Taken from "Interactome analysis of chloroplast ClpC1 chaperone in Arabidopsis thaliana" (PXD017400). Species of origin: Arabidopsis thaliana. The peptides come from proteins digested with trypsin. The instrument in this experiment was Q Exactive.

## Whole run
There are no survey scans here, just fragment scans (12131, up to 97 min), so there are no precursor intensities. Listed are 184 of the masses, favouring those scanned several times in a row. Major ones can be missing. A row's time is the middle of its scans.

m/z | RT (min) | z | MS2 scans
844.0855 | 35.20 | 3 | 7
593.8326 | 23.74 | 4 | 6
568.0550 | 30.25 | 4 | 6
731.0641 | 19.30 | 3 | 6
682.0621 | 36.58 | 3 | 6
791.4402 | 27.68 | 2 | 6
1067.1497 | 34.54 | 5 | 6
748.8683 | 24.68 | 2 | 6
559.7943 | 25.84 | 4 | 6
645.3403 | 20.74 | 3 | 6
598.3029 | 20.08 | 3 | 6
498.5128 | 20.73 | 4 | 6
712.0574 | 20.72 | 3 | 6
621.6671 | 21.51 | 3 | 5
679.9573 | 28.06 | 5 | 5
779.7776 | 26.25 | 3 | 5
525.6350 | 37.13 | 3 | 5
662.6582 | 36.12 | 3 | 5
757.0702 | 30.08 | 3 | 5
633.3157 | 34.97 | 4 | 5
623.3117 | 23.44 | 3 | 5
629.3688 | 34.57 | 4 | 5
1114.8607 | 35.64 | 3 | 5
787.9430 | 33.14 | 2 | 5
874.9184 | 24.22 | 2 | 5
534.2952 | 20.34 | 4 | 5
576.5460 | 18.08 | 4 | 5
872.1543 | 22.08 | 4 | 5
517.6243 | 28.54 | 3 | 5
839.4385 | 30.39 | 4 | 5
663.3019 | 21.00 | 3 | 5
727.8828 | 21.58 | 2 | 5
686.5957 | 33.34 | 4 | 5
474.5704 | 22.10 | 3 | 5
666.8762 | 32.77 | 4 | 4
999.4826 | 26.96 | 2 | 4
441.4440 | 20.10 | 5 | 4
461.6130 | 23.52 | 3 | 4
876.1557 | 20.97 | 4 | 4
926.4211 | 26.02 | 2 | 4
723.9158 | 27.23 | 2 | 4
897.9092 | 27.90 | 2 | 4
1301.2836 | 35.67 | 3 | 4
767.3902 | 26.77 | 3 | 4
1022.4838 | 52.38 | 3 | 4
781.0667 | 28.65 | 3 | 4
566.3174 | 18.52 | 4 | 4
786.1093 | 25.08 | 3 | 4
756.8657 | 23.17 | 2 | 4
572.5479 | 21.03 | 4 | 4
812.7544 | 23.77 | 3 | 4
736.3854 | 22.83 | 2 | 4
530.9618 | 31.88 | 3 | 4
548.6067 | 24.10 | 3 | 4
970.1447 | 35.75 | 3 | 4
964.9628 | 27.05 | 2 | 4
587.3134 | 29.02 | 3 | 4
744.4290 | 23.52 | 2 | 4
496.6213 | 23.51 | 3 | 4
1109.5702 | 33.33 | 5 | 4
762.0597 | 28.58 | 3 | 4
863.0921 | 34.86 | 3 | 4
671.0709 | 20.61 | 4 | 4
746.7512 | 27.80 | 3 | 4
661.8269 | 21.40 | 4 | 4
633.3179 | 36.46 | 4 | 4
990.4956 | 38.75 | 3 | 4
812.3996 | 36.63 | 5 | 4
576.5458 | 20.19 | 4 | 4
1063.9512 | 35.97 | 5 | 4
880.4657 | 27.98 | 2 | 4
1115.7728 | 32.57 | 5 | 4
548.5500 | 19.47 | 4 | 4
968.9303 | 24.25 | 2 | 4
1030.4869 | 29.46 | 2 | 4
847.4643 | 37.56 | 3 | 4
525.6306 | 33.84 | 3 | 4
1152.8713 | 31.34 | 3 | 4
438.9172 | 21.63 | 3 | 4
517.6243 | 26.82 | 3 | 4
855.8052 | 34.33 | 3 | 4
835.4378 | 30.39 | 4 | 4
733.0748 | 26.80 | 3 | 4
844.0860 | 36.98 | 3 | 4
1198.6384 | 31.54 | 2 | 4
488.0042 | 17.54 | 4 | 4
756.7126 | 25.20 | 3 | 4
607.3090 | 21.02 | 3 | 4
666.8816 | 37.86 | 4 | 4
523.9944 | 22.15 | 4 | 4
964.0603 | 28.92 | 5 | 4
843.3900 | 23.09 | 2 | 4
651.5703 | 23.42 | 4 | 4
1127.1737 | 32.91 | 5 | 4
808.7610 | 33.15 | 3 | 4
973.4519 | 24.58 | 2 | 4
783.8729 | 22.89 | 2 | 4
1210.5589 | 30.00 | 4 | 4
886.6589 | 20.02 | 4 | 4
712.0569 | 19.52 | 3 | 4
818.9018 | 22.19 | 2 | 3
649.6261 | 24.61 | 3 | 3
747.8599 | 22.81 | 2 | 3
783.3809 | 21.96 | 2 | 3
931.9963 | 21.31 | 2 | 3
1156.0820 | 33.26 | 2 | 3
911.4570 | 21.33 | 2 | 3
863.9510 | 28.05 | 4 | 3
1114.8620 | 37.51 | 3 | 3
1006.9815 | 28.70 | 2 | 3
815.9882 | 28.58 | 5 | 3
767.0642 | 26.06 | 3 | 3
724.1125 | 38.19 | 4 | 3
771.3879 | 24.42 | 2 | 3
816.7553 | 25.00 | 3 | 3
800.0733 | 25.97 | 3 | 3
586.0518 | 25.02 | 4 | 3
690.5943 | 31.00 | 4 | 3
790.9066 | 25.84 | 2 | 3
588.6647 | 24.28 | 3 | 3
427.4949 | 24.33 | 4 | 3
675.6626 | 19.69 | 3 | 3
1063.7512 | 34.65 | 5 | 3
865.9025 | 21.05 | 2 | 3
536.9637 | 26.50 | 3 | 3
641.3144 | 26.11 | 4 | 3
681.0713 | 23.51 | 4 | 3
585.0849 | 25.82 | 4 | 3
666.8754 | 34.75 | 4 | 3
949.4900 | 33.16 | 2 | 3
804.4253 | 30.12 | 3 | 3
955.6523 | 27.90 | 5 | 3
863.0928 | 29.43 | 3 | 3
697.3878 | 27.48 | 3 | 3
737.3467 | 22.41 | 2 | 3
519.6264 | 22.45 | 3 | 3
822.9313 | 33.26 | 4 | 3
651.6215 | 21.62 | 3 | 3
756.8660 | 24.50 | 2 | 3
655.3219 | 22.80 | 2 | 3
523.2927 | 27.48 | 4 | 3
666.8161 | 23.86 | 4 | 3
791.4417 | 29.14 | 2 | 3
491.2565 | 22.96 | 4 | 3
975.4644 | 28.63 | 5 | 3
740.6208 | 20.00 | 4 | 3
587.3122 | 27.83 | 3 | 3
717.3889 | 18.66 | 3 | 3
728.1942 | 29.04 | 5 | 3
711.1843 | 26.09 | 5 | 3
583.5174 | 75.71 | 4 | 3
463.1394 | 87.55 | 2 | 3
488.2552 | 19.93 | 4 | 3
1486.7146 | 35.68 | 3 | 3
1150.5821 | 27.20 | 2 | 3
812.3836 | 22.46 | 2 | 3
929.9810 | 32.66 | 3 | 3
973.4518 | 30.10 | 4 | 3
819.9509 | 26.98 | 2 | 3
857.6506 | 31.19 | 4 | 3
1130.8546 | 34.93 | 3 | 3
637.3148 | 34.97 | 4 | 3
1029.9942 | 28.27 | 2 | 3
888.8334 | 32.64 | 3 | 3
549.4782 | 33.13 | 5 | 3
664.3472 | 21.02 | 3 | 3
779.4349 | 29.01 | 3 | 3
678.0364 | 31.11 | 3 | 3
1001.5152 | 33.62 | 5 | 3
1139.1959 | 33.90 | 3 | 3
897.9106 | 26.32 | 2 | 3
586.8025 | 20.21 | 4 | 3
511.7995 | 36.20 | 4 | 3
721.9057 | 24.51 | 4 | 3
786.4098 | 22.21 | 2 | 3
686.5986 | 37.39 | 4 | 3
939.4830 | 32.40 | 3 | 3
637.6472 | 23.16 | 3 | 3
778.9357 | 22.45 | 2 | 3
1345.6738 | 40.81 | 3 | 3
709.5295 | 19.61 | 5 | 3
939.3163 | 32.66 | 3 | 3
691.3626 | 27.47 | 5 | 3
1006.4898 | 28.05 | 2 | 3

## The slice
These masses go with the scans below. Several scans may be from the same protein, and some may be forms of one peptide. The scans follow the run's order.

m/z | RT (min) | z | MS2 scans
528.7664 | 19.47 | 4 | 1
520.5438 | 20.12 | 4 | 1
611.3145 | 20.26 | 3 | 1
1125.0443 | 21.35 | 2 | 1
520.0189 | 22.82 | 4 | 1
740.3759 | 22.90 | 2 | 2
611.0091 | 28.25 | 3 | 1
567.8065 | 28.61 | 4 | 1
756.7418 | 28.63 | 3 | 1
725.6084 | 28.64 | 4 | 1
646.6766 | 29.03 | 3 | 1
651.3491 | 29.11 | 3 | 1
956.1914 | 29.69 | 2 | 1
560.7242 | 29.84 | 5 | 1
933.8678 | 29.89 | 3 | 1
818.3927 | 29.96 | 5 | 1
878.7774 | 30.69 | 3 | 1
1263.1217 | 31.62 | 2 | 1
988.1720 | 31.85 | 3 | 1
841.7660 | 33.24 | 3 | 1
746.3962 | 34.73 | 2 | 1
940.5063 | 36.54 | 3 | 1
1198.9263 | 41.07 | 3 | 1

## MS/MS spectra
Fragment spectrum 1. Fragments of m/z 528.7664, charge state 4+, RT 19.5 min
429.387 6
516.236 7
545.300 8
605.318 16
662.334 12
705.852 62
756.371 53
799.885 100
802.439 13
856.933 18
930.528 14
First choice: SAIELSTSDYDKEKLQER
Confidence in the match: 0.90
Lower-ranked matches: none found
From: Chaperonin CPN60, mitochondrial (CPN60, P29197)
Identified fragments: 545.300 [y4], 662.334 [y10++], 705.852 [y11++], 756.371 [y12++], 799.885 [y13++], 802.439 [y6], 930.528 [y7]

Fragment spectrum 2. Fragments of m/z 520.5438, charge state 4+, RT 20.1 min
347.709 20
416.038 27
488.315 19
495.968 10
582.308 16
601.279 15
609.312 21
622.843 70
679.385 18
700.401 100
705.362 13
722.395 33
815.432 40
First choice: KHQSQIITSLKDPDISIR
Confidence in the match: 0.90
Lower-ranked matches: none found
From: AP-2 complex subunit alpha-1 (ALPHA-ADR, Q8LPL6) (or a close relative)
Identified fragments: 488.315 [y4], 609.312 [b5], 622.843 [y11++], 679.385 [y12++], 700.401 [y6], 705.362 [b6-NH3], 722.395 [b6], 815.432 [y7]

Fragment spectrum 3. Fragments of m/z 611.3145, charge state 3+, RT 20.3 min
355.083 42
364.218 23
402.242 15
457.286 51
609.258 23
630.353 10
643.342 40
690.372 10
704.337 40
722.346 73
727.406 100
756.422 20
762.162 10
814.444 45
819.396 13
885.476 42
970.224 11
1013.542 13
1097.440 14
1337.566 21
First choice: EHVENLPQASPEVGGLR
Confidence in the match: 0.99
Lower-ranked matches: none found
From: Glutamyl-tRNA reductase 1, chloroplastic (HEMA1, P42804)
Identified fragments: 402.242 [y4], 609.258 [b5], 630.353 [y6], 704.337 [b6-H2O], 722.346 [b6], 727.406 [y7], 814.444 [y8], 819.396 [b7], 885.476 [y9], 1013.542 [y10]

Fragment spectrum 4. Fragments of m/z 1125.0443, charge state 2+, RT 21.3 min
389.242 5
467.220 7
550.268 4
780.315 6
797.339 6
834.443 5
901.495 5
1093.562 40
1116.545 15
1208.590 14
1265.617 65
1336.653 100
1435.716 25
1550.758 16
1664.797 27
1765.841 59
First choice: QVANATNDVAGDGTTC[+57.0215]ATVLTR[+14.0157]
Confidence in the match: 0.35
Lower-ranked matches: none found
From: Chaperonin CPN60, mitochondrial (CPN60, P29197) (or a close relative), if the peptide is right
Identified fragments: 467.220 [b5-NH3], 797.339 [b8-NH3], 834.443 [y7], 1093.562 [y10], 1116.545 [precursor-NH3++], 1208.590 [y11], 1265.617 [y12], 1336.653 [y13], 1435.716 [y14], 1550.758 [y15], 1664.797 [y16], 1765.841 [y17]

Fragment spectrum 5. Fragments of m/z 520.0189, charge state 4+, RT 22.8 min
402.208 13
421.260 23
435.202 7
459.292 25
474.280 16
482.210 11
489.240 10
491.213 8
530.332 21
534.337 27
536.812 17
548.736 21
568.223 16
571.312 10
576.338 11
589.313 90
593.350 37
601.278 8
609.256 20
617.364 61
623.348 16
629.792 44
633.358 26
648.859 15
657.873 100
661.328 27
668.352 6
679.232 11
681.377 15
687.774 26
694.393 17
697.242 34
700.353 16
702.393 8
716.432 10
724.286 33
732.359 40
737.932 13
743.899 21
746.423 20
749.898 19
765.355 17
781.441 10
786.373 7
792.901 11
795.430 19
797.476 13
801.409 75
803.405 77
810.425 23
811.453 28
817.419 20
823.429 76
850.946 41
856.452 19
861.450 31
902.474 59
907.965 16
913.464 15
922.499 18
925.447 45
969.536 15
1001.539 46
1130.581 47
First choice: VYNVDDLKEVVAANKEDR
Confidence in the match: 0.99
Lower-ranked matches: none found
From: Glutamyl-tRNA reductase 1, chloroplastic (HEMA1, P42804) (or a close relative)
Identified fragments: 402.208 [y7++], 661.328 [y5], 700.353 [b13-NH3++], 732.359 [y6], 743.899 [y13++], 786.373 [y7-NH3], 792.901 [y14-NH3++], 801.409 [y14++], 803.405 [y7], 850.946 [y15++], 902.474 [y8], 907.965 [y16++], 1001.539 [y9], 1130.581 [y10]
Likely also present: EIELRAEVSAIQAK, charge 3, m/z 519.63; its peaks: 459.292 [y4], 530.332 [y5], 617.364 [y6], 716.432 [y7]

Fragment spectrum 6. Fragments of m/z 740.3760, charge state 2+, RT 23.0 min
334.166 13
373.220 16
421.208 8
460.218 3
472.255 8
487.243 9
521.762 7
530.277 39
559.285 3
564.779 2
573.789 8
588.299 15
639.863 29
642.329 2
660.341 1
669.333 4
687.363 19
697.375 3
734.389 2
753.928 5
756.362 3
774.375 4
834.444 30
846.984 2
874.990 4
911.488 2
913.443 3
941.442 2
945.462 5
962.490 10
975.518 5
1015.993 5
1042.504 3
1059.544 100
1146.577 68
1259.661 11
First choice: GYISPQFVTNPEK
Confidence in the match: 0.99
Lower-ranked matches: none found
From: Chaperonin 60 subunit alpha 1, chloroplastic (CPN60A1, P21238)
Identified fragments: 421.208 [b4], 460.218 [int SPQF], 472.255 [int PQFV], 487.243 [y4], 521.762 [y9-NH3++], 530.277 [y9++], 564.779 [y10-H2O++], 573.789 [y10++], 588.299 [y5], 687.363 [y6], 834.444 [y7], 945.462 [y8-NH3], 962.490 [y8], 1042.504 [y9-NH3], 1059.544 [y9], 1146.577 [y10], 1259.661 [y11]

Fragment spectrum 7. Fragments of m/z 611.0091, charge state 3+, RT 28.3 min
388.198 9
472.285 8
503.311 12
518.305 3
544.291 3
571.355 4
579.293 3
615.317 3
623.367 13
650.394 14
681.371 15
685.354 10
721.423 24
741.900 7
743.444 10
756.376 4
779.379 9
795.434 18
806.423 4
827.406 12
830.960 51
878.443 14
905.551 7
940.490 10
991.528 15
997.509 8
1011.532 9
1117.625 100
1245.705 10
First choice: AVATGWKPDAIAFSVLGK
Confidence in the match: 0.99
Lower-ranked matches: none found
From: Pentatricopeptide repeat-containing protein At5g46580, chloroplastic (At5g46580, Q9LS25)
Identified fragments: 503.311 [y5], 615.317 [int PDAIAF], 623.367 [y12++], 650.394 [y6], 721.423 [y7], 795.434 [y15++], 830.960 [y16++], 905.551 [y9], 997.509 [b10], 1117.625 [y11], 1245.705 [y12]

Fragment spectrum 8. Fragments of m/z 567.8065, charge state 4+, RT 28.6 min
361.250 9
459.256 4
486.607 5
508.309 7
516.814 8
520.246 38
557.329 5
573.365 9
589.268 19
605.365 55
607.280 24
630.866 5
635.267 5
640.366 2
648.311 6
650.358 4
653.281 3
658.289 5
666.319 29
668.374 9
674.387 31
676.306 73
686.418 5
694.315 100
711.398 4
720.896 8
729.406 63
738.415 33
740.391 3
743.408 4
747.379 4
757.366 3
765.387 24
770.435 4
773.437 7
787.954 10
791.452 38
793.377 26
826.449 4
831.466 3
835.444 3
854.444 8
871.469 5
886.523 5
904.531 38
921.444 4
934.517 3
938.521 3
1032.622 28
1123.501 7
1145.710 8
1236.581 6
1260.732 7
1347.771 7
First choice: RFTDSSVQSDIKLWPFTLK
Confidence in the match: 0.99
Lower-ranked matches: none found
From: Heat shock 70 kDa protein 3 (HSP70-3, O65719)
Identified fragments: 361.250 [y3], 459.256 [int PFTL], 508.309 [y4], 516.814 [y8++], 520.246 [b4], 573.365 [y9++], 589.268 [b5-H2O], 605.365 [y5], 607.280 [b5], 630.866 [y10++], 666.319 [a6], 674.387 [y11++], 676.306 [b6-H2O], 694.315 [b6], 729.406 [y12-H2O++], 738.415 [y12++], 765.387 [a7], 773.437 [y6-H2O], 787.954 [y13++], 791.452 [y6], 793.377 [b7], 831.466 [y14++], 886.523 [y7-H2O], 904.531 [y7], 921.444 [b8], 1032.622 [y8], 1123.501 [b10], 1145.710 [y9], 1236.581 [b11], 1260.732 [y10], 1347.771 [y11]

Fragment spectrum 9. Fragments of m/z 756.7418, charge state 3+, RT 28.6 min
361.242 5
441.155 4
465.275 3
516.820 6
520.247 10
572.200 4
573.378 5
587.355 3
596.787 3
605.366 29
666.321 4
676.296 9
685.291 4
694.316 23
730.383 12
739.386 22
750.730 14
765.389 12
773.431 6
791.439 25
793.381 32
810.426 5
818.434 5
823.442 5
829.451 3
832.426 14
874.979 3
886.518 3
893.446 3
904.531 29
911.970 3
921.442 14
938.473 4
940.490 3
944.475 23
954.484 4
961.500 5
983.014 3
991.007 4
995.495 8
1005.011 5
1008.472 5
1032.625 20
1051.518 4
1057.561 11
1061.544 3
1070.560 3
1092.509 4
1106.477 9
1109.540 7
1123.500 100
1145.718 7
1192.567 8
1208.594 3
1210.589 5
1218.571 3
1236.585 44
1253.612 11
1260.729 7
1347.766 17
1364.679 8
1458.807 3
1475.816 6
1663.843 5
The same neutral mass as scan 8, in a different charge state and at about the same time. Shared peaks include that scan's y5, y6, y7, y8, y8++, y9, y10 and y11.
First choice: RFTDSSVQSDIKLWPFTLK
Confidence in the match: 0.99
Lower-ranked matches: none found
From: Heat shock 70 kDa protein 3 (HSP70-3, O65719)
Identified fragments: 361.242 [y3], 516.820 [y8++], 520.247 [b4], 587.355 [y5-H2O], 605.366 [y5], 666.321 [a6], 676.296 [b6-H2O], 694.316 [b6], 730.383 [b13-H2O++], 739.386 [b13++], 750.730 [precursor-H2O+++], 765.389 [a7], 773.431 [y6-H2O], 791.439 [y6], 793.381 [b7], 832.426 [b14++], 874.979 [y15++], 886.518 [y7-H2O], 893.446 [a8], 904.531 [y7], 921.442 [b8], 954.484 [b16++], 983.014 [y17++], 1005.011 [b17++], 1008.472 [b9], 1032.625 [y8], 1061.544 [b18++], 1106.477 [b10-NH3], 1123.500 [b10], 1145.718 [y9], 1208.594 [a11], 1218.571 [b11-H2O], 1236.585 [b11], 1260.729 [y10], 1347.766 [y11], 1364.679 [b12], 1458.807 [y12-NH3], 1475.816 [y12], 1663.843 [b14]

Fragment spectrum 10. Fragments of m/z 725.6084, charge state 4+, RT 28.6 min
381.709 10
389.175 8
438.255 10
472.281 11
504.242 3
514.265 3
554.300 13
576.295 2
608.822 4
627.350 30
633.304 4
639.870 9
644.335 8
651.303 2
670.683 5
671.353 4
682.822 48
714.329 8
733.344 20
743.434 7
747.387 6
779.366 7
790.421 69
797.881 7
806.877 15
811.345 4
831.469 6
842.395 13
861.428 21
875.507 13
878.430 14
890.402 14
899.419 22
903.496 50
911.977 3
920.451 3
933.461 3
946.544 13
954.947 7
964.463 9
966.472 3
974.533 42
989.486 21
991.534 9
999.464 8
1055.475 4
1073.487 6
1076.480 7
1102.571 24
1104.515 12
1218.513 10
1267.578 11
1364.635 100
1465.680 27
First choice: LLREDYLAQNAFTPYDKFC[+57.0215]PFYK
Confidence in the match: 0.99
Lower-ranked matches: none found
From: V-type proton ATPase catalytic subunit A (VHA-A, O23654)
Identified fragments: 504.242 [int PYDK], 514.265 [int LRED], 554.300 [y4], 608.822 [b10++], 627.350 [b5], 644.335 [b11++], 682.822 [y10++], 714.329 [y5], 733.344 [y11++], 790.421 [b6], 797.881 [y12-H2O++], 806.877 [y12++], 811.345 [int PYDKFC[+57.0215]], 842.395 [y13++], 890.402 [y14-H2O++], 899.419 [y14++], 903.496 [b7], 954.947 [y15-NH3++], 974.533 [b8], 989.486 [y7], 1102.571 [b9], 1104.515 [y8], 1267.578 [y9], 1364.635 [y10], 1465.680 [y11]

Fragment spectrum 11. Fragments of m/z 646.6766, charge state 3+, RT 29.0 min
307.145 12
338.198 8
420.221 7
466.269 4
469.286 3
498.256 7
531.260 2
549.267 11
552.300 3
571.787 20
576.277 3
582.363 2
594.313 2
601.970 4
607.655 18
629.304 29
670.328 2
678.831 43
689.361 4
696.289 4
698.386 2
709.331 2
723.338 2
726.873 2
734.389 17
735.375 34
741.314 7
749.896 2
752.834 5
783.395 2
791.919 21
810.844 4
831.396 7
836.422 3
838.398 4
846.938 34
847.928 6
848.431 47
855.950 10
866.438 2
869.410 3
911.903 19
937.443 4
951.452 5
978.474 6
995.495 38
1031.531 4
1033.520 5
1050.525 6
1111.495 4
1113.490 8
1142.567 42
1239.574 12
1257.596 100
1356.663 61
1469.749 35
First choice: VQQLLVDFFNGKELC[+57.0215]K
Confidence in the match: 0.99
Lower-ranked matches: none found
From: Heat shock 70 kDa protein 3 (HSP70-3, O65719)
Identified fragments: 307.145 [y2], 420.221 [y3], 469.286 [b4], 498.256 [y8++], 531.260 [y4-H2O], 549.267 [y4], 571.787 [y9++], 582.363 [b5], 629.304 [y10++], 670.328 [y11-NH3++], 678.831 [y11++], 726.873 [y12-NH3++], 734.389 [y6], 735.375 [y12++], 783.395 [y13-NH3++], 791.919 [y13++], 831.396 [y7-NH3], 846.938 [y14-H2O++], 848.431 [y7], 855.950 [y14++], 978.474 [y8-NH3], 995.495 [y8], 1142.567 [y9], 1239.574 [y10-H2O], 1257.596 [y10], 1356.663 [y11], 1469.749 [y12]

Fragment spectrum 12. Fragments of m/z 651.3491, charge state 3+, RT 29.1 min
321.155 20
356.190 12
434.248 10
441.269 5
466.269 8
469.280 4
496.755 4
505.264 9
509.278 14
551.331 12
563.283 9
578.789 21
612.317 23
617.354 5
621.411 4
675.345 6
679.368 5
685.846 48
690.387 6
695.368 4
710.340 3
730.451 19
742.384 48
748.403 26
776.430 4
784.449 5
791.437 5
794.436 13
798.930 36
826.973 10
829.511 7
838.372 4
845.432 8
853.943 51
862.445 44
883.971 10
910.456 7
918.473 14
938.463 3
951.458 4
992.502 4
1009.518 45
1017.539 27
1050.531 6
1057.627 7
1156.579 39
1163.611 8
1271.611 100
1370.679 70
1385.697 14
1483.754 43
Relative to scan 11, this peptide measures about 14.02 Da heavier. Shared peaks include scan 11's b4. Shifted by that mass: scan 11's y2 to 321.155, y3 to 434.248, y4 to 563.283, y6 to 748.403, y7 to 862.445.
First choice: VQQLLVDFFNGKELC[+71.0371]K
Confidence in the match: 0.75
Lower-ranked matches: none found
From: Heat shock 70 kDa protein 3 (HSP70-3, O65719), if the peptide is right
Identified fragments: 321.155 [y2], 356.190 [b3], 434.248 [y3], 441.269 [int LLVD], 469.280 [b4], 496.755 [y8-NH3++], 505.264 [y8++], 563.283 [y4], 578.789 [y9++], 685.846 [y11++], 695.368 [b12++], 742.384 [y12++], 748.403 [y6], 798.930 [y13++], 845.432 [y7-NH3], 853.943 [y14-H2O++], 862.445 [y7], 918.473 [y15-NH3++], 992.502 [y8-NH3], 1009.518 [y8], 1156.579 [y9], 1271.611 [y10], 1370.679 [y11], 1483.754 [y12]

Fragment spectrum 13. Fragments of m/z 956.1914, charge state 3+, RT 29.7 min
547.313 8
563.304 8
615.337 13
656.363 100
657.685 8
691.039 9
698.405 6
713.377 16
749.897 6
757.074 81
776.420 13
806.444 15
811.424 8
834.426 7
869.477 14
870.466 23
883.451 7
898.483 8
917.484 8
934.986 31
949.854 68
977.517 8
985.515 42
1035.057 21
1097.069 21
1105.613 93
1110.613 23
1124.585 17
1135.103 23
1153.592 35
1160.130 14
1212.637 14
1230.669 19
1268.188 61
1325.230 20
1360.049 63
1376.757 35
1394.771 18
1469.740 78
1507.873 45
First choice: none found

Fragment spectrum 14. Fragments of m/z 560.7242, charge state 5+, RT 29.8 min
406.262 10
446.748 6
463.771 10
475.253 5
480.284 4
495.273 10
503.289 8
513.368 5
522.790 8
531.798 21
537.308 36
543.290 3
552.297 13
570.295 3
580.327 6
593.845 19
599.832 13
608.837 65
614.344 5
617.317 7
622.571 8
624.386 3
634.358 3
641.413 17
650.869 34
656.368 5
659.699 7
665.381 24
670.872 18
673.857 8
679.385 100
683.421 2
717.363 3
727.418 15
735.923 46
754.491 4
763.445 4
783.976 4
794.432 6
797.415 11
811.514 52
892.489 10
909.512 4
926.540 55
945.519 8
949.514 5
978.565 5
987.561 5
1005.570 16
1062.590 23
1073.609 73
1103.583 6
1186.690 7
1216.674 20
First choice: THKPLSVELGPGILGNIFDGIQRPLK
Confidence in the match: 0.99
Lower-ranked matches: none found
From: V-type proton ATPase catalytic subunit A (VHA-A, O23654)
Identified fragments: 406.262 [y7++], 446.748 [b8++], 463.771 [y8++], 503.289 [b9++], 522.790 [b10-H2O++], 531.798 [b10++], 537.308 [y9++], 580.327 [b11++], 593.845 [y10++], 599.832 [b12-H2O++], 608.837 [b12++], 624.386 [y5-NH3], 641.413 [y5], 650.869 [y11++], 656.368 [b13-H2O++], 665.381 [b13++], 670.872 [y12-NH3++], 679.385 [y12++], 727.418 [y13-NH3++], 735.923 [y13++], 754.491 [y6], 763.445 [b7], 811.514 [y7], 892.489 [b8], 909.512 [y8-NH3], 926.540 [y8], 987.561 [b9-H2O], 1005.570 [b9], 1062.590 [b10], 1073.609 [y9], 1186.690 [y10], 1216.674 [b12]

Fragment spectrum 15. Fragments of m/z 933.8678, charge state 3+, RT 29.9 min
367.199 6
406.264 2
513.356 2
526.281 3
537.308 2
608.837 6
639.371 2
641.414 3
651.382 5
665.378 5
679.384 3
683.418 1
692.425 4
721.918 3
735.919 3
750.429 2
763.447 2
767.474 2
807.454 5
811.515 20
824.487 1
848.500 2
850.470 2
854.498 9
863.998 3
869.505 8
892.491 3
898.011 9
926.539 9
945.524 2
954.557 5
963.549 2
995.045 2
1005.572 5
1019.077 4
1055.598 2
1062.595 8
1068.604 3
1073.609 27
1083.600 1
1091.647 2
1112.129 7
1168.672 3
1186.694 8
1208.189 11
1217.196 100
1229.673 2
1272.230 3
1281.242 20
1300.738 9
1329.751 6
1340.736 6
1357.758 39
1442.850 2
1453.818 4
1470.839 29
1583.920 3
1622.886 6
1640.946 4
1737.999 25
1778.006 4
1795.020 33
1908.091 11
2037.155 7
The same neutral mass as scan 14, at another charge and at about the same time. Shared peaks include that scan's y7, y7++, y8, y9, y9++, y10, y12++ and y13++.
First choice: THKPLSVELGPGILGNIFDGIQRPLK
Confidence in the match: 0.99
Lower-ranked matches: none found
From: V-type proton ATPase catalytic subunit A (VHA-A, O23654)
Identified fragments: 406.264 [y7++], 513.356 [y4], 537.308 [y9++], 608.837 [b12++], 639.371 [int PLSVEL], 641.414 [y5], 665.378 [b13++], 679.384 [y12++], 721.918 [b14++], 735.919 [y13++], 750.429 [b15++], 763.447 [b7], 807.454 [b16++], 811.515 [y7], 854.498 [y24+++], 863.998 [b17++], 869.505 [y16++], 892.491 [b8], 898.011 [y17++], 926.539 [y8], 954.557 [y18++], 995.045 [b19++], 1005.572 [b9], 1019.077 [y19++], 1055.598 [y9-H2O], 1062.595 [b10], 1068.604 [y20++], 1073.609 [y9], 1112.129 [y21++], 1168.672 [y22++], 1186.694 [y10], 1208.189 [y23-H2O++], 1217.196 [y23++], 1272.230 [y24-H2O++], 1281.242 [y24++], 1300.738 [y11], 1329.751 [b13], 1340.736 [y12-NH3], 1357.758 [y12], 1442.850 [b14], 1453.818 [y13-NH3], 1470.839 [y13], 1583.920 [y14], 1640.946 [y15], 1737.999 [y16], 1778.006 [y17-NH3], 1795.020 [y17], 1908.091 [y18], 2037.155 [y19]

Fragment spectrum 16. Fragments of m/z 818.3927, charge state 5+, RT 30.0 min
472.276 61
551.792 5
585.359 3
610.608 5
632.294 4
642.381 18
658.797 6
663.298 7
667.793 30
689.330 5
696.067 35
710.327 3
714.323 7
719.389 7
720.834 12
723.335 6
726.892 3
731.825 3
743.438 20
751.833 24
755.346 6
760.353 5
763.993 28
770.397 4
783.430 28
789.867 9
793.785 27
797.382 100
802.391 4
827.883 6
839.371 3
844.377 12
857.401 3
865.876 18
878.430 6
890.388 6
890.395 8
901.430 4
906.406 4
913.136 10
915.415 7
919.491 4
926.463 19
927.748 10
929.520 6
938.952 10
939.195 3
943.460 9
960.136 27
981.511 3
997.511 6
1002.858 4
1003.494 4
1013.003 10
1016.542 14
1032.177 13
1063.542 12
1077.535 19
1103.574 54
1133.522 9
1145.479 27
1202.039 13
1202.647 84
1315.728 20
First choice: unassigned

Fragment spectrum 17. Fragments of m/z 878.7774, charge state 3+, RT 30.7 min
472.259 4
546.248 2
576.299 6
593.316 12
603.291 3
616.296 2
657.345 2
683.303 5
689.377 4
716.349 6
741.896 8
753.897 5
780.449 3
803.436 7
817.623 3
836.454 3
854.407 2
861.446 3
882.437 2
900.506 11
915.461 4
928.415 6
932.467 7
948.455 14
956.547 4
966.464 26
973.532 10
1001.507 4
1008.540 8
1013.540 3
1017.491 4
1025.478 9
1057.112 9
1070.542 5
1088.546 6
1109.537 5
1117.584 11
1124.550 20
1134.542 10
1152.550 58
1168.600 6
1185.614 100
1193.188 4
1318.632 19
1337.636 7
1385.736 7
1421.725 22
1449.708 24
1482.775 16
First choice: SFRPDLYSWPSLPDGINIEQTAK
Confidence in the match: 0.90
Lower-ranked matches: none found
From: phosphoglucomutase (alpha-D-glucose-1,6-bisphosphate-dependent) (AT9943_LOCUS2029, A0A7G2DSK9)
Identified fragments: 576.299 [y5], 593.316 [y11++], 603.291 [b5], 616.296 [b10-H2O++], 689.377 [y6], 716.349 [b12-H2O++], 741.896 [y14++], 803.436 [y7], 948.455 [b8-H2O], 966.464 [b8], 973.532 [y9], 1070.542 [y10-H2O], 1088.546 [y10], 1124.550 [a9], 1134.542 [b9-H2O], 1152.550 [b9], 1168.600 [y11-NH3], 1185.614 [y11], 1318.632 [b11-H2O], 1385.736 [y13], 1421.725 [a12], 1449.708 [b12], 1482.775 [y14]

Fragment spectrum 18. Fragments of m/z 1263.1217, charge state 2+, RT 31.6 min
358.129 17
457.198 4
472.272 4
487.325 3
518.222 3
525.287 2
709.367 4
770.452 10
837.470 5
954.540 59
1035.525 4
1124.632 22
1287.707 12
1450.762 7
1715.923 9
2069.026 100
First choice: NQDVPQEYTYYGIPSPWLQVK
Confidence in the match: 0.90
Lower-ranked matches: none found
From: AP-2 complex subunit alpha-1 (ALPHA-ADR, Q8LPL6) (or a close relative)
Identified fragments: 358.129 [b3], 457.198 [b4], 487.325 [y4], 518.222 [int PQEY], 709.367 [int PSPWLQ], 770.452 [y6], 954.540 [y8], 1124.632 [y10], 1287.707 [y11], 1450.762 [y12], 2069.026 [y17]

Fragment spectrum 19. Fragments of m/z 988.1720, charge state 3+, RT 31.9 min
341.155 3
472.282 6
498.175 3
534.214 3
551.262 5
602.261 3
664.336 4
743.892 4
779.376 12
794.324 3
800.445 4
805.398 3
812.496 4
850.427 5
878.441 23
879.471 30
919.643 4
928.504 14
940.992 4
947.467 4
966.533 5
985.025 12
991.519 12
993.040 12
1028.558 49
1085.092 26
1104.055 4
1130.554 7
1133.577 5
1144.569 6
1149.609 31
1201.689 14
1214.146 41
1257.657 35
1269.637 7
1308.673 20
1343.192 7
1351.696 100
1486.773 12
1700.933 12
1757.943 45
First choice: M[+15.9949]ISTSEEIAQVGTISANGEREIGELIAK
Confidence in the match: 0.90
Lower-ranked matches: none found
From: Chaperonin CPN60, mitochondrial (CPN60, P29197)
Identified fragments: 743.892 [y14++], 794.324 [b7], 800.445 [y15++], 879.471 [y17++], 993.040 [y19++], 1028.558 [y20++], 1085.092 [y21++], 1149.609 [y22++], 1214.146 [y23++], 1257.657 [y24++], 1343.192 [y26-NH3++], 1351.696 [y26++], 1486.773 [y14], 1700.933 [y16], 1757.943 [y17]

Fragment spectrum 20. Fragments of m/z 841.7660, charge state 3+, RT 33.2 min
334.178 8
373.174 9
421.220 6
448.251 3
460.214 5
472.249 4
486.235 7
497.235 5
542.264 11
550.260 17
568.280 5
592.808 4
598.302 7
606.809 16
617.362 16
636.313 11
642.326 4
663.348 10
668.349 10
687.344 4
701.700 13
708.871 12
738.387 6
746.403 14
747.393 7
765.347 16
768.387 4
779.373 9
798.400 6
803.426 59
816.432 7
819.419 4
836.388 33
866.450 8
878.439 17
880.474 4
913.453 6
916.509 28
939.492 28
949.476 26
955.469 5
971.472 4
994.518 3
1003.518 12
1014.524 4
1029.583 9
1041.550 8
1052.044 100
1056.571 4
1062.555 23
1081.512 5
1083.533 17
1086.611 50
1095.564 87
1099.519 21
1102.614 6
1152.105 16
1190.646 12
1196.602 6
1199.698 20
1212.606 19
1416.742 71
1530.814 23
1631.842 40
Against scan 6, the neutral mass is about 1043.54 Da heavier. Shifted by that mass, divided by the ion's charge: scan 6's y4 to 1530.814 (y13 here), y5 to 1631.842 (y14 here), y9++ to 1052.044 (y18++ here), y10++ to 1095.564 (y19++ here).
First choice: GYISPQFVTNPEKLLAEFENAR
Confidence in the match: 0.99
Lower-ranked matches: none found
From: Chaperonin 60 subunit alpha 1, chloroplastic (CPN60A1, P21238)
Identified fragments: 334.178 [b3], 636.313 [y5], 687.344 [int PQFVTN], 708.871 [y12++], 765.347 [y6], 816.432 [y14++], 836.388 [y7], 939.492 [y16++], 949.476 [y8], 994.518 [y17-H2O++], 1003.518 [y17++], 1052.044 [y18++], 1062.555 [y9], 1095.564 [y19++], 1152.105 [y20++], 1190.646 [y10], 1416.742 [y12], 1530.814 [y13], 1631.842 [y14]

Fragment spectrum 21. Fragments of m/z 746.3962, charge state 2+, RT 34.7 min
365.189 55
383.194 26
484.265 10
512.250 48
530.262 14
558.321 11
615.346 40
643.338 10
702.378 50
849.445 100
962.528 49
First choice: NHLPLHHILPWD
Confidence in the match: 0.50
Lower-ranked matches: none found
From: Multicopper oxidase LPR2 (LPR2, Q949X9), if the peptide is right
Identified fragments: 365.189 [b3], 512.250 [y4-H2O], 530.262 [y4], 643.338 [y5], 849.445 [b7], 962.528 [b8]

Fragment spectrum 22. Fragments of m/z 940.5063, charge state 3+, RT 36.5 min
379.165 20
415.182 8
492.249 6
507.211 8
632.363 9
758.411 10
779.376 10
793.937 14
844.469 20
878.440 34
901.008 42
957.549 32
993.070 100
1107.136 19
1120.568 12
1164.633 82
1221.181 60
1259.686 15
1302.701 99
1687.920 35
First choice: SQYLDDIAILTGATVIREEVGLSLDK
Confidence in the match: 0.90
Lower-ranked matches: none found
From: Chaperonin 60 subunit beta 1, chloroplastic (CPN60B1, P21240) (or a close relative)
Identified fragments: 379.165 [b3], 415.182 [int DDIA], 492.249 [b4], 507.211 [int YLDD], 632.363 [y6], 793.937 [y15++], 844.469 [y16++], 901.008 [y17++], 957.549 [y18++], 993.070 [y19++], 1107.136 [y21++], 1164.633 [y22++], 1221.181 [y23++], 1302.701 [y24++], 1687.920 [y16]

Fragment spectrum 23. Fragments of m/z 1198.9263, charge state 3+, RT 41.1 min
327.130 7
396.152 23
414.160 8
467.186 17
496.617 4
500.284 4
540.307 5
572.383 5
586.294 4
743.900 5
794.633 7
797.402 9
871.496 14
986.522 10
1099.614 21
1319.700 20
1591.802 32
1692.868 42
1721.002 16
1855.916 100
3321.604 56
First choice: [-17.0265]-QSQSAPLTVEEQIMTIYTGTNGYLDGLEIGQVR
Confidence in the match: 0.90
Lower-ranked matches: none found
From: ATP synthase subunit alpha, chloroplastic (atpA, P56757)
Identified fragments: 327.130 [b3], 396.152 [b4-H2O], 414.160 [b4], 467.186 [b5-H2O], 540.307 [int PLTVE], 871.496 [y8], 986.522 [y9], 1099.614 [y10], 1319.700 [y12], 1591.802 [y15], 1692.868 [y16], 1855.916 [y17], 3321.604 [b31]

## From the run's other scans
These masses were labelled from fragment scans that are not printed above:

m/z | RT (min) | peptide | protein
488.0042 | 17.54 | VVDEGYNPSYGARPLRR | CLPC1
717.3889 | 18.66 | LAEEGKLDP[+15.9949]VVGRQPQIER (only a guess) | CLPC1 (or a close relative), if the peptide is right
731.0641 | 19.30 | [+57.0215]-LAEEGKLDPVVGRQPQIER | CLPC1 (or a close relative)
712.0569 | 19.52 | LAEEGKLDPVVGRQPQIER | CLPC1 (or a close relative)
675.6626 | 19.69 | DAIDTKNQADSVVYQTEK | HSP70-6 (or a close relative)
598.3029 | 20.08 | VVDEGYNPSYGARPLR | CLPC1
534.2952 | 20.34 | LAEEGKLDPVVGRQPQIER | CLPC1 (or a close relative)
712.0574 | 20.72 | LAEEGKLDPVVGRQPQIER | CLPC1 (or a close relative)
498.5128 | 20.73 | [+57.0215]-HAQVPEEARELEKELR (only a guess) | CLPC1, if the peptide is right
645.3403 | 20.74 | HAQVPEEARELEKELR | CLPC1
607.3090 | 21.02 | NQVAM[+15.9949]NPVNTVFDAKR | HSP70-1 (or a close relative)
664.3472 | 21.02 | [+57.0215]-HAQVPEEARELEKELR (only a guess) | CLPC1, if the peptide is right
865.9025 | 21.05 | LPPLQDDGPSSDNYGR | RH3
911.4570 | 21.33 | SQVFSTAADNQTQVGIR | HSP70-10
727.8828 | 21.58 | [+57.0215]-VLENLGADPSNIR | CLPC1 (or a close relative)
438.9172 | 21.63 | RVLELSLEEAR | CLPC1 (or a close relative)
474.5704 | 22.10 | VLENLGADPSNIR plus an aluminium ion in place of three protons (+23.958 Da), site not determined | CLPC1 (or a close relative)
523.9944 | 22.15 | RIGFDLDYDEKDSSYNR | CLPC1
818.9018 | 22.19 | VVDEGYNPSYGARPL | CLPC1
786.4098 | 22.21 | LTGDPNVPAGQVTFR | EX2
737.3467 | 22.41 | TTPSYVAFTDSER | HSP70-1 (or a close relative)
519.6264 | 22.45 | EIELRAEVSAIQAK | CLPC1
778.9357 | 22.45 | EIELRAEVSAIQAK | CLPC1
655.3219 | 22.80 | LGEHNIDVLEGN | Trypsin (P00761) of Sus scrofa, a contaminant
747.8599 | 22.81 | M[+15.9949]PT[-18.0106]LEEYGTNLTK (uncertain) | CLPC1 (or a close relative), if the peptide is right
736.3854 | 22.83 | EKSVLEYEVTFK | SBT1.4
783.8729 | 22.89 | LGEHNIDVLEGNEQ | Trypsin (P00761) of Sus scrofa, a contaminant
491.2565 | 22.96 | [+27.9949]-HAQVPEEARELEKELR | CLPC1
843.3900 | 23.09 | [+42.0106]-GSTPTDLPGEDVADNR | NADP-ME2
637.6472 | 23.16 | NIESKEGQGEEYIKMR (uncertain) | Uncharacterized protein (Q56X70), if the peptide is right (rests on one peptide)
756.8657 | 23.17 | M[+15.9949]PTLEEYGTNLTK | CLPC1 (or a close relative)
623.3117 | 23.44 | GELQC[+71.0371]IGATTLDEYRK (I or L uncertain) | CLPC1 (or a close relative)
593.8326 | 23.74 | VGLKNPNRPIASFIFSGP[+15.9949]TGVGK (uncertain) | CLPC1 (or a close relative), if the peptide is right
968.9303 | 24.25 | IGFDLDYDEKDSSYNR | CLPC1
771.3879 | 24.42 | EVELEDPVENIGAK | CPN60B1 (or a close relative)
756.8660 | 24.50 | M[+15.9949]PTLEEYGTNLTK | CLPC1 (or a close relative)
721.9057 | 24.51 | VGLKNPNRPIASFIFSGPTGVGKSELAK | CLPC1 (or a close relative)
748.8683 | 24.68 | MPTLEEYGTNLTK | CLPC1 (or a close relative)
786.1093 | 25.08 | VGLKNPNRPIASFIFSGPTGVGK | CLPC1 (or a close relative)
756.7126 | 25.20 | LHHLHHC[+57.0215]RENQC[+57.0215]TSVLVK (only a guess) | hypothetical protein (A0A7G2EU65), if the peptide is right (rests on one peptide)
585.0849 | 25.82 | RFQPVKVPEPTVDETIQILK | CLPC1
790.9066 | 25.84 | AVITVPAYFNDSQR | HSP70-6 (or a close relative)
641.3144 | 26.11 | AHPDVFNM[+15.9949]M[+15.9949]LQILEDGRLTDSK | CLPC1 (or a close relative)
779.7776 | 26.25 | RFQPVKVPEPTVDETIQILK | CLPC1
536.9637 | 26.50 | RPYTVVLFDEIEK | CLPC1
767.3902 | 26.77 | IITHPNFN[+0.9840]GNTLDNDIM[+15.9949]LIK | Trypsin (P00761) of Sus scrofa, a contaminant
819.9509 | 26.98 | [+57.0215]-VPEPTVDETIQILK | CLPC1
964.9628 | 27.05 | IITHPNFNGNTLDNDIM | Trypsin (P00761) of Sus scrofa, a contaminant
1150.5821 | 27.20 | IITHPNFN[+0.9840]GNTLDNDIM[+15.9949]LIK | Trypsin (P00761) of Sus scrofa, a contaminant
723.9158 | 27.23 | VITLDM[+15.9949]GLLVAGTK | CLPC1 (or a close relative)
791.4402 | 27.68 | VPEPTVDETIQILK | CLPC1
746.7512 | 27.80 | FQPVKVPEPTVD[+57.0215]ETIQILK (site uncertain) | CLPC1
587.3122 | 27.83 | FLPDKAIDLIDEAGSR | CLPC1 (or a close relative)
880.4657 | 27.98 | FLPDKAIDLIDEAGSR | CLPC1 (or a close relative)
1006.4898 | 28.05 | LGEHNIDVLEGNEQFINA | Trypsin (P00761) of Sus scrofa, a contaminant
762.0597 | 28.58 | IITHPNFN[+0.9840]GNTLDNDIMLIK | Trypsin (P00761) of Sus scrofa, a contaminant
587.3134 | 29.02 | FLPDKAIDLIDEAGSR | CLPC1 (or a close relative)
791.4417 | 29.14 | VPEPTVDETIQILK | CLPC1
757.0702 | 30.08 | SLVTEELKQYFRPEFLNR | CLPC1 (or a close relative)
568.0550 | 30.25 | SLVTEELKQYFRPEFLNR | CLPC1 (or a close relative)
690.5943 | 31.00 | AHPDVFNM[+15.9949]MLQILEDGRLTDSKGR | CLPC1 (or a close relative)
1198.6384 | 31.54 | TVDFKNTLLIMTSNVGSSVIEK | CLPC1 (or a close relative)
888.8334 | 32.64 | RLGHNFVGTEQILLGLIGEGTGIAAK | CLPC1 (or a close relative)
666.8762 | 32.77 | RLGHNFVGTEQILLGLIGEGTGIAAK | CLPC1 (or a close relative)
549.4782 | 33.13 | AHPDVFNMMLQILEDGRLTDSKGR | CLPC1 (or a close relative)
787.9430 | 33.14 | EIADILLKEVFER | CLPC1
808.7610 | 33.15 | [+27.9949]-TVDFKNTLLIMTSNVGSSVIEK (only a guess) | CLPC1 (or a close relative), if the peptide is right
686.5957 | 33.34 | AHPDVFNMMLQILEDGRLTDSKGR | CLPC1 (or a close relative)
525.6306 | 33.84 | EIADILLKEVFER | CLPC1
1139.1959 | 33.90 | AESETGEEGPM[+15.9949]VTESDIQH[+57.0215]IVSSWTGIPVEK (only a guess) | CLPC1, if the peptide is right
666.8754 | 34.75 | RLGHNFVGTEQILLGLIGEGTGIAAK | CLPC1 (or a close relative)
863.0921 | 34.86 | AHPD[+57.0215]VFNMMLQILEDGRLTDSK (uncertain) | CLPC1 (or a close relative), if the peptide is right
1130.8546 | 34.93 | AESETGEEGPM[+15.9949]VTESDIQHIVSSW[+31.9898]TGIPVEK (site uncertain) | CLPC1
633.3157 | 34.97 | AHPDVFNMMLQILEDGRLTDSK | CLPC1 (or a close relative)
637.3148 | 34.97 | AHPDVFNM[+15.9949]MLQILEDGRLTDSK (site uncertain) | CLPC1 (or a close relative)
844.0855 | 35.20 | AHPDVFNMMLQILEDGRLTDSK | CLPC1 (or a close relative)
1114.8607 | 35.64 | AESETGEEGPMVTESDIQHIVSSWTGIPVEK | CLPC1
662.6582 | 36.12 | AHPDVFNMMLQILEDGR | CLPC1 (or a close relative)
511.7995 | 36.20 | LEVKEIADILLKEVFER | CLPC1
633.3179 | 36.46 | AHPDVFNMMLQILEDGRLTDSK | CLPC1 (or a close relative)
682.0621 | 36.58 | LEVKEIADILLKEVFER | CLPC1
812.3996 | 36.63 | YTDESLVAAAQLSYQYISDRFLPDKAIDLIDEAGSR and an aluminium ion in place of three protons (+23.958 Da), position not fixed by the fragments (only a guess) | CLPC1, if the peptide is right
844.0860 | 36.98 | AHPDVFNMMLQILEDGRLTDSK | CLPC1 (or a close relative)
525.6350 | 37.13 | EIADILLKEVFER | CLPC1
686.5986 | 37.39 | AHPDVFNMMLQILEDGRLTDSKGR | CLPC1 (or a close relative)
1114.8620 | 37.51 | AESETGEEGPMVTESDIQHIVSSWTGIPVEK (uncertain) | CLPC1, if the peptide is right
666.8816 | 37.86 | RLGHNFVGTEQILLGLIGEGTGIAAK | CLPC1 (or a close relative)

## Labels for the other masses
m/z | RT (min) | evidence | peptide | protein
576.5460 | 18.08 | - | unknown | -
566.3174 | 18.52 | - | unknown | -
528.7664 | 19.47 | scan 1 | SAIELSTSDYDKEKLQER | CPN60
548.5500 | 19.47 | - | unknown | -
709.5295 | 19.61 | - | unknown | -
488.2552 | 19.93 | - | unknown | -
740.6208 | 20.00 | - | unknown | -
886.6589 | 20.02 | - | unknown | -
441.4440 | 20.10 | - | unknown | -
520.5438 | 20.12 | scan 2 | KHQSQIITSLKDPDISIR | ALPHA-ADR (or a close relative)
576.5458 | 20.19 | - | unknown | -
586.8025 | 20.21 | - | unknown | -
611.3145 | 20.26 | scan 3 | EHVENLPQASPEVGGLR | HEMA1
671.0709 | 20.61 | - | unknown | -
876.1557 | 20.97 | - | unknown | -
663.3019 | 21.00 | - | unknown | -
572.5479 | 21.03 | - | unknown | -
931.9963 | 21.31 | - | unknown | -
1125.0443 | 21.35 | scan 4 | QVANATNDVAGDGTTC[+57.0215]ATVLTR[+14.0157] (only a guess) | CPN60 (or a close relative), if the peptide is right
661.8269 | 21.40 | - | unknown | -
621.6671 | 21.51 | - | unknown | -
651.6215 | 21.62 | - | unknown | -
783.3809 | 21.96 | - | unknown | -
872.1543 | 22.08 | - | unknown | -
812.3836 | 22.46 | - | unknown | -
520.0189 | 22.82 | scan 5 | VYNVDDLKEVVAANKEDR | HEMA1 (or a close relative)
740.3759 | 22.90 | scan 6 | GYISPQFVTNPEK | CPN60A1
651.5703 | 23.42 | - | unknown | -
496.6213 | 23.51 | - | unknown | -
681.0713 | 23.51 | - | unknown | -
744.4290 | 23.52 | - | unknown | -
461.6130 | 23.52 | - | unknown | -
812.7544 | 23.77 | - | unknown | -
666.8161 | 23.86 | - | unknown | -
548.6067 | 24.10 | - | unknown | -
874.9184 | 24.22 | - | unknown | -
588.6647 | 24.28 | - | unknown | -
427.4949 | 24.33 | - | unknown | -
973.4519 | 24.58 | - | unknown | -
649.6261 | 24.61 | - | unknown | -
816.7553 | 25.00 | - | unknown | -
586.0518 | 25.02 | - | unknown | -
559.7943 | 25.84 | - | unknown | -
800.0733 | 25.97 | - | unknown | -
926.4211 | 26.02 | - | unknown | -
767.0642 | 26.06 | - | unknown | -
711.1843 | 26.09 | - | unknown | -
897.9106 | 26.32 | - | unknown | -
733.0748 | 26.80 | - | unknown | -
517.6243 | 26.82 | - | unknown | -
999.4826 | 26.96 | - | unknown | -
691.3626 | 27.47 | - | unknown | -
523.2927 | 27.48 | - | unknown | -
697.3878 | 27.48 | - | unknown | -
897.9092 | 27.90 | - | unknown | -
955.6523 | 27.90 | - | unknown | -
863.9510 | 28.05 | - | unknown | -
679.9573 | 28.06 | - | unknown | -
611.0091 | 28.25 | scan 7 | AVATGWKPDAIAFSVLGK | At5g46580
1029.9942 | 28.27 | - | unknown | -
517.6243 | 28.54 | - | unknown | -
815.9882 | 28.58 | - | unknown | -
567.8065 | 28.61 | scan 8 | RFTDSSVQSDIKLWPFTLK | HSP70-3
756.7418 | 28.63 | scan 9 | RFTDSSVQSDIKLWPFTLK | HSP70-3
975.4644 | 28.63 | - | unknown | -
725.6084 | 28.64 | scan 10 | LLREDYLAQNAFTPYDKFC[+57.0215]PFYK | VHA-A
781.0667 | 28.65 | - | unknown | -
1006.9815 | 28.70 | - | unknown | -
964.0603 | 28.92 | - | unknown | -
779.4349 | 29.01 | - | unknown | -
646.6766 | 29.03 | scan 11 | VQQLLVDFFNGKELC[+57.0215]K | HSP70-3
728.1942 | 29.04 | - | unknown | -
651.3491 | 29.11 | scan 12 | VQQLLVDFFNGKELC[+71.0371]K (uncertain) | HSP70-3, if the peptide is right
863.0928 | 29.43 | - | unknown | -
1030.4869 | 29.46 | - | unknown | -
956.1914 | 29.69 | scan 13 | unknown | -
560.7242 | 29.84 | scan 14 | THKPLSVELGPGILGNIFDGIQRPLK | VHA-A
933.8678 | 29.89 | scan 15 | THKPLSVELGPGILGNIFDGIQRPLK | VHA-A
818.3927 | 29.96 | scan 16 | unknown | -
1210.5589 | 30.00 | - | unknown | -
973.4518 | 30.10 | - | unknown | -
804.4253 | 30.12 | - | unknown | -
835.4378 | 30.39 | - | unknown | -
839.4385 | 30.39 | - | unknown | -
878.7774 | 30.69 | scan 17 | SFRPDLYSWPSLPDGINIEQTAK | phosphoglucomutase (alpha-D-glucose-1,6-bisphosphate-dependent) (A0A7G2DSK9)
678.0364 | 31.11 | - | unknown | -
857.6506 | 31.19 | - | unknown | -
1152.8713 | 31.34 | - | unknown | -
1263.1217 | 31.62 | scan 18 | NQDVPQEYTYYGIPSPWLQVK | ALPHA-ADR (or a close relative)
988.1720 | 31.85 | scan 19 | M[+15.9949]ISTSEEIAQVGTISANGEREIGELIAK | CPN60
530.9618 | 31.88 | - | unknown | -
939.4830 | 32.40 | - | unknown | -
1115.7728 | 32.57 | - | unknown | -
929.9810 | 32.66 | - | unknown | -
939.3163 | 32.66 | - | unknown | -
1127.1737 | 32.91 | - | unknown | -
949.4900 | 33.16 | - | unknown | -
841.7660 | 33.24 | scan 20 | GYISPQFVTNPEKLLAEFENAR | CPN60A1
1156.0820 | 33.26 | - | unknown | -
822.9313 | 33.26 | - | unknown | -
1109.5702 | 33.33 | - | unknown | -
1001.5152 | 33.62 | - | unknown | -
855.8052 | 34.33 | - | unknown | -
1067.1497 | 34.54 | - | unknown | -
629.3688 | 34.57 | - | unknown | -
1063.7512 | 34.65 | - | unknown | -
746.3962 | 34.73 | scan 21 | NHLPLHHILPWD (uncertain) | LPR2, if the peptide is right
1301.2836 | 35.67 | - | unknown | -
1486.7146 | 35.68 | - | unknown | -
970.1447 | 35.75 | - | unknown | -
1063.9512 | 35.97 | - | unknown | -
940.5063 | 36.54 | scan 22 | SQYLDDIAILTGATVIREEVGLSLDK | CPN60B1 (or a close relative)
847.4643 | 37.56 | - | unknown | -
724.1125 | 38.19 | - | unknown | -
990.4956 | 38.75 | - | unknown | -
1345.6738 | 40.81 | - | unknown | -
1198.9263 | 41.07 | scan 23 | [-17.0265]-QSQSAPLTVEEQIMTIYTGTNGYLDGLEIGQVR | atpA
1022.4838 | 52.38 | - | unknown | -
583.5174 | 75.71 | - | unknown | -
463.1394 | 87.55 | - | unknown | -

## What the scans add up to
- Scans 1 and 19: 2 peptides of Chaperonin CPN60, mitochondrial (CPN60, P29197). These scans cover residues 167-194 and 381-398 of its 577 residues. Scan 4 may belong here too.
- Scans 2 and 18: 2 peptides of AP-2 complex subunit alpha-1 (ALPHA-ADR, Q8LPL6). These scans cover residues 233-253 and 358-375 of its 1012 residues. Each could also come from a close relative.
- Scans 3 and 5: 2 peptides of Glutamyl-tRNA reductase 1, chloroplastic (HEMA1, P42804). These scans cover residues 359-375 and 398-415 of its 543 residues. 1 of the peptides could also come from a close relative.
- Scans 6 and 20: 2 peptides of Chaperonin 60 subunit alpha 1, chloroplastic (CPN60A1, P21238). These scans cover residues 242-263 of its 586 residues.
- Scans 8, 9 and 11: 2 peptides of Heat shock 70 kDa protein 3 (HSP70-3, O65719). These scans cover residues 80-98 and 352-367 of its 649 residues. Scan 12 may belong here too.
- Scans 10, 14 and 15: 2 peptides of V-type proton ATPase catalytic subunit A (VHA-A, O23654). These scans cover residues 85-110 and 517-539 of its 623 residues.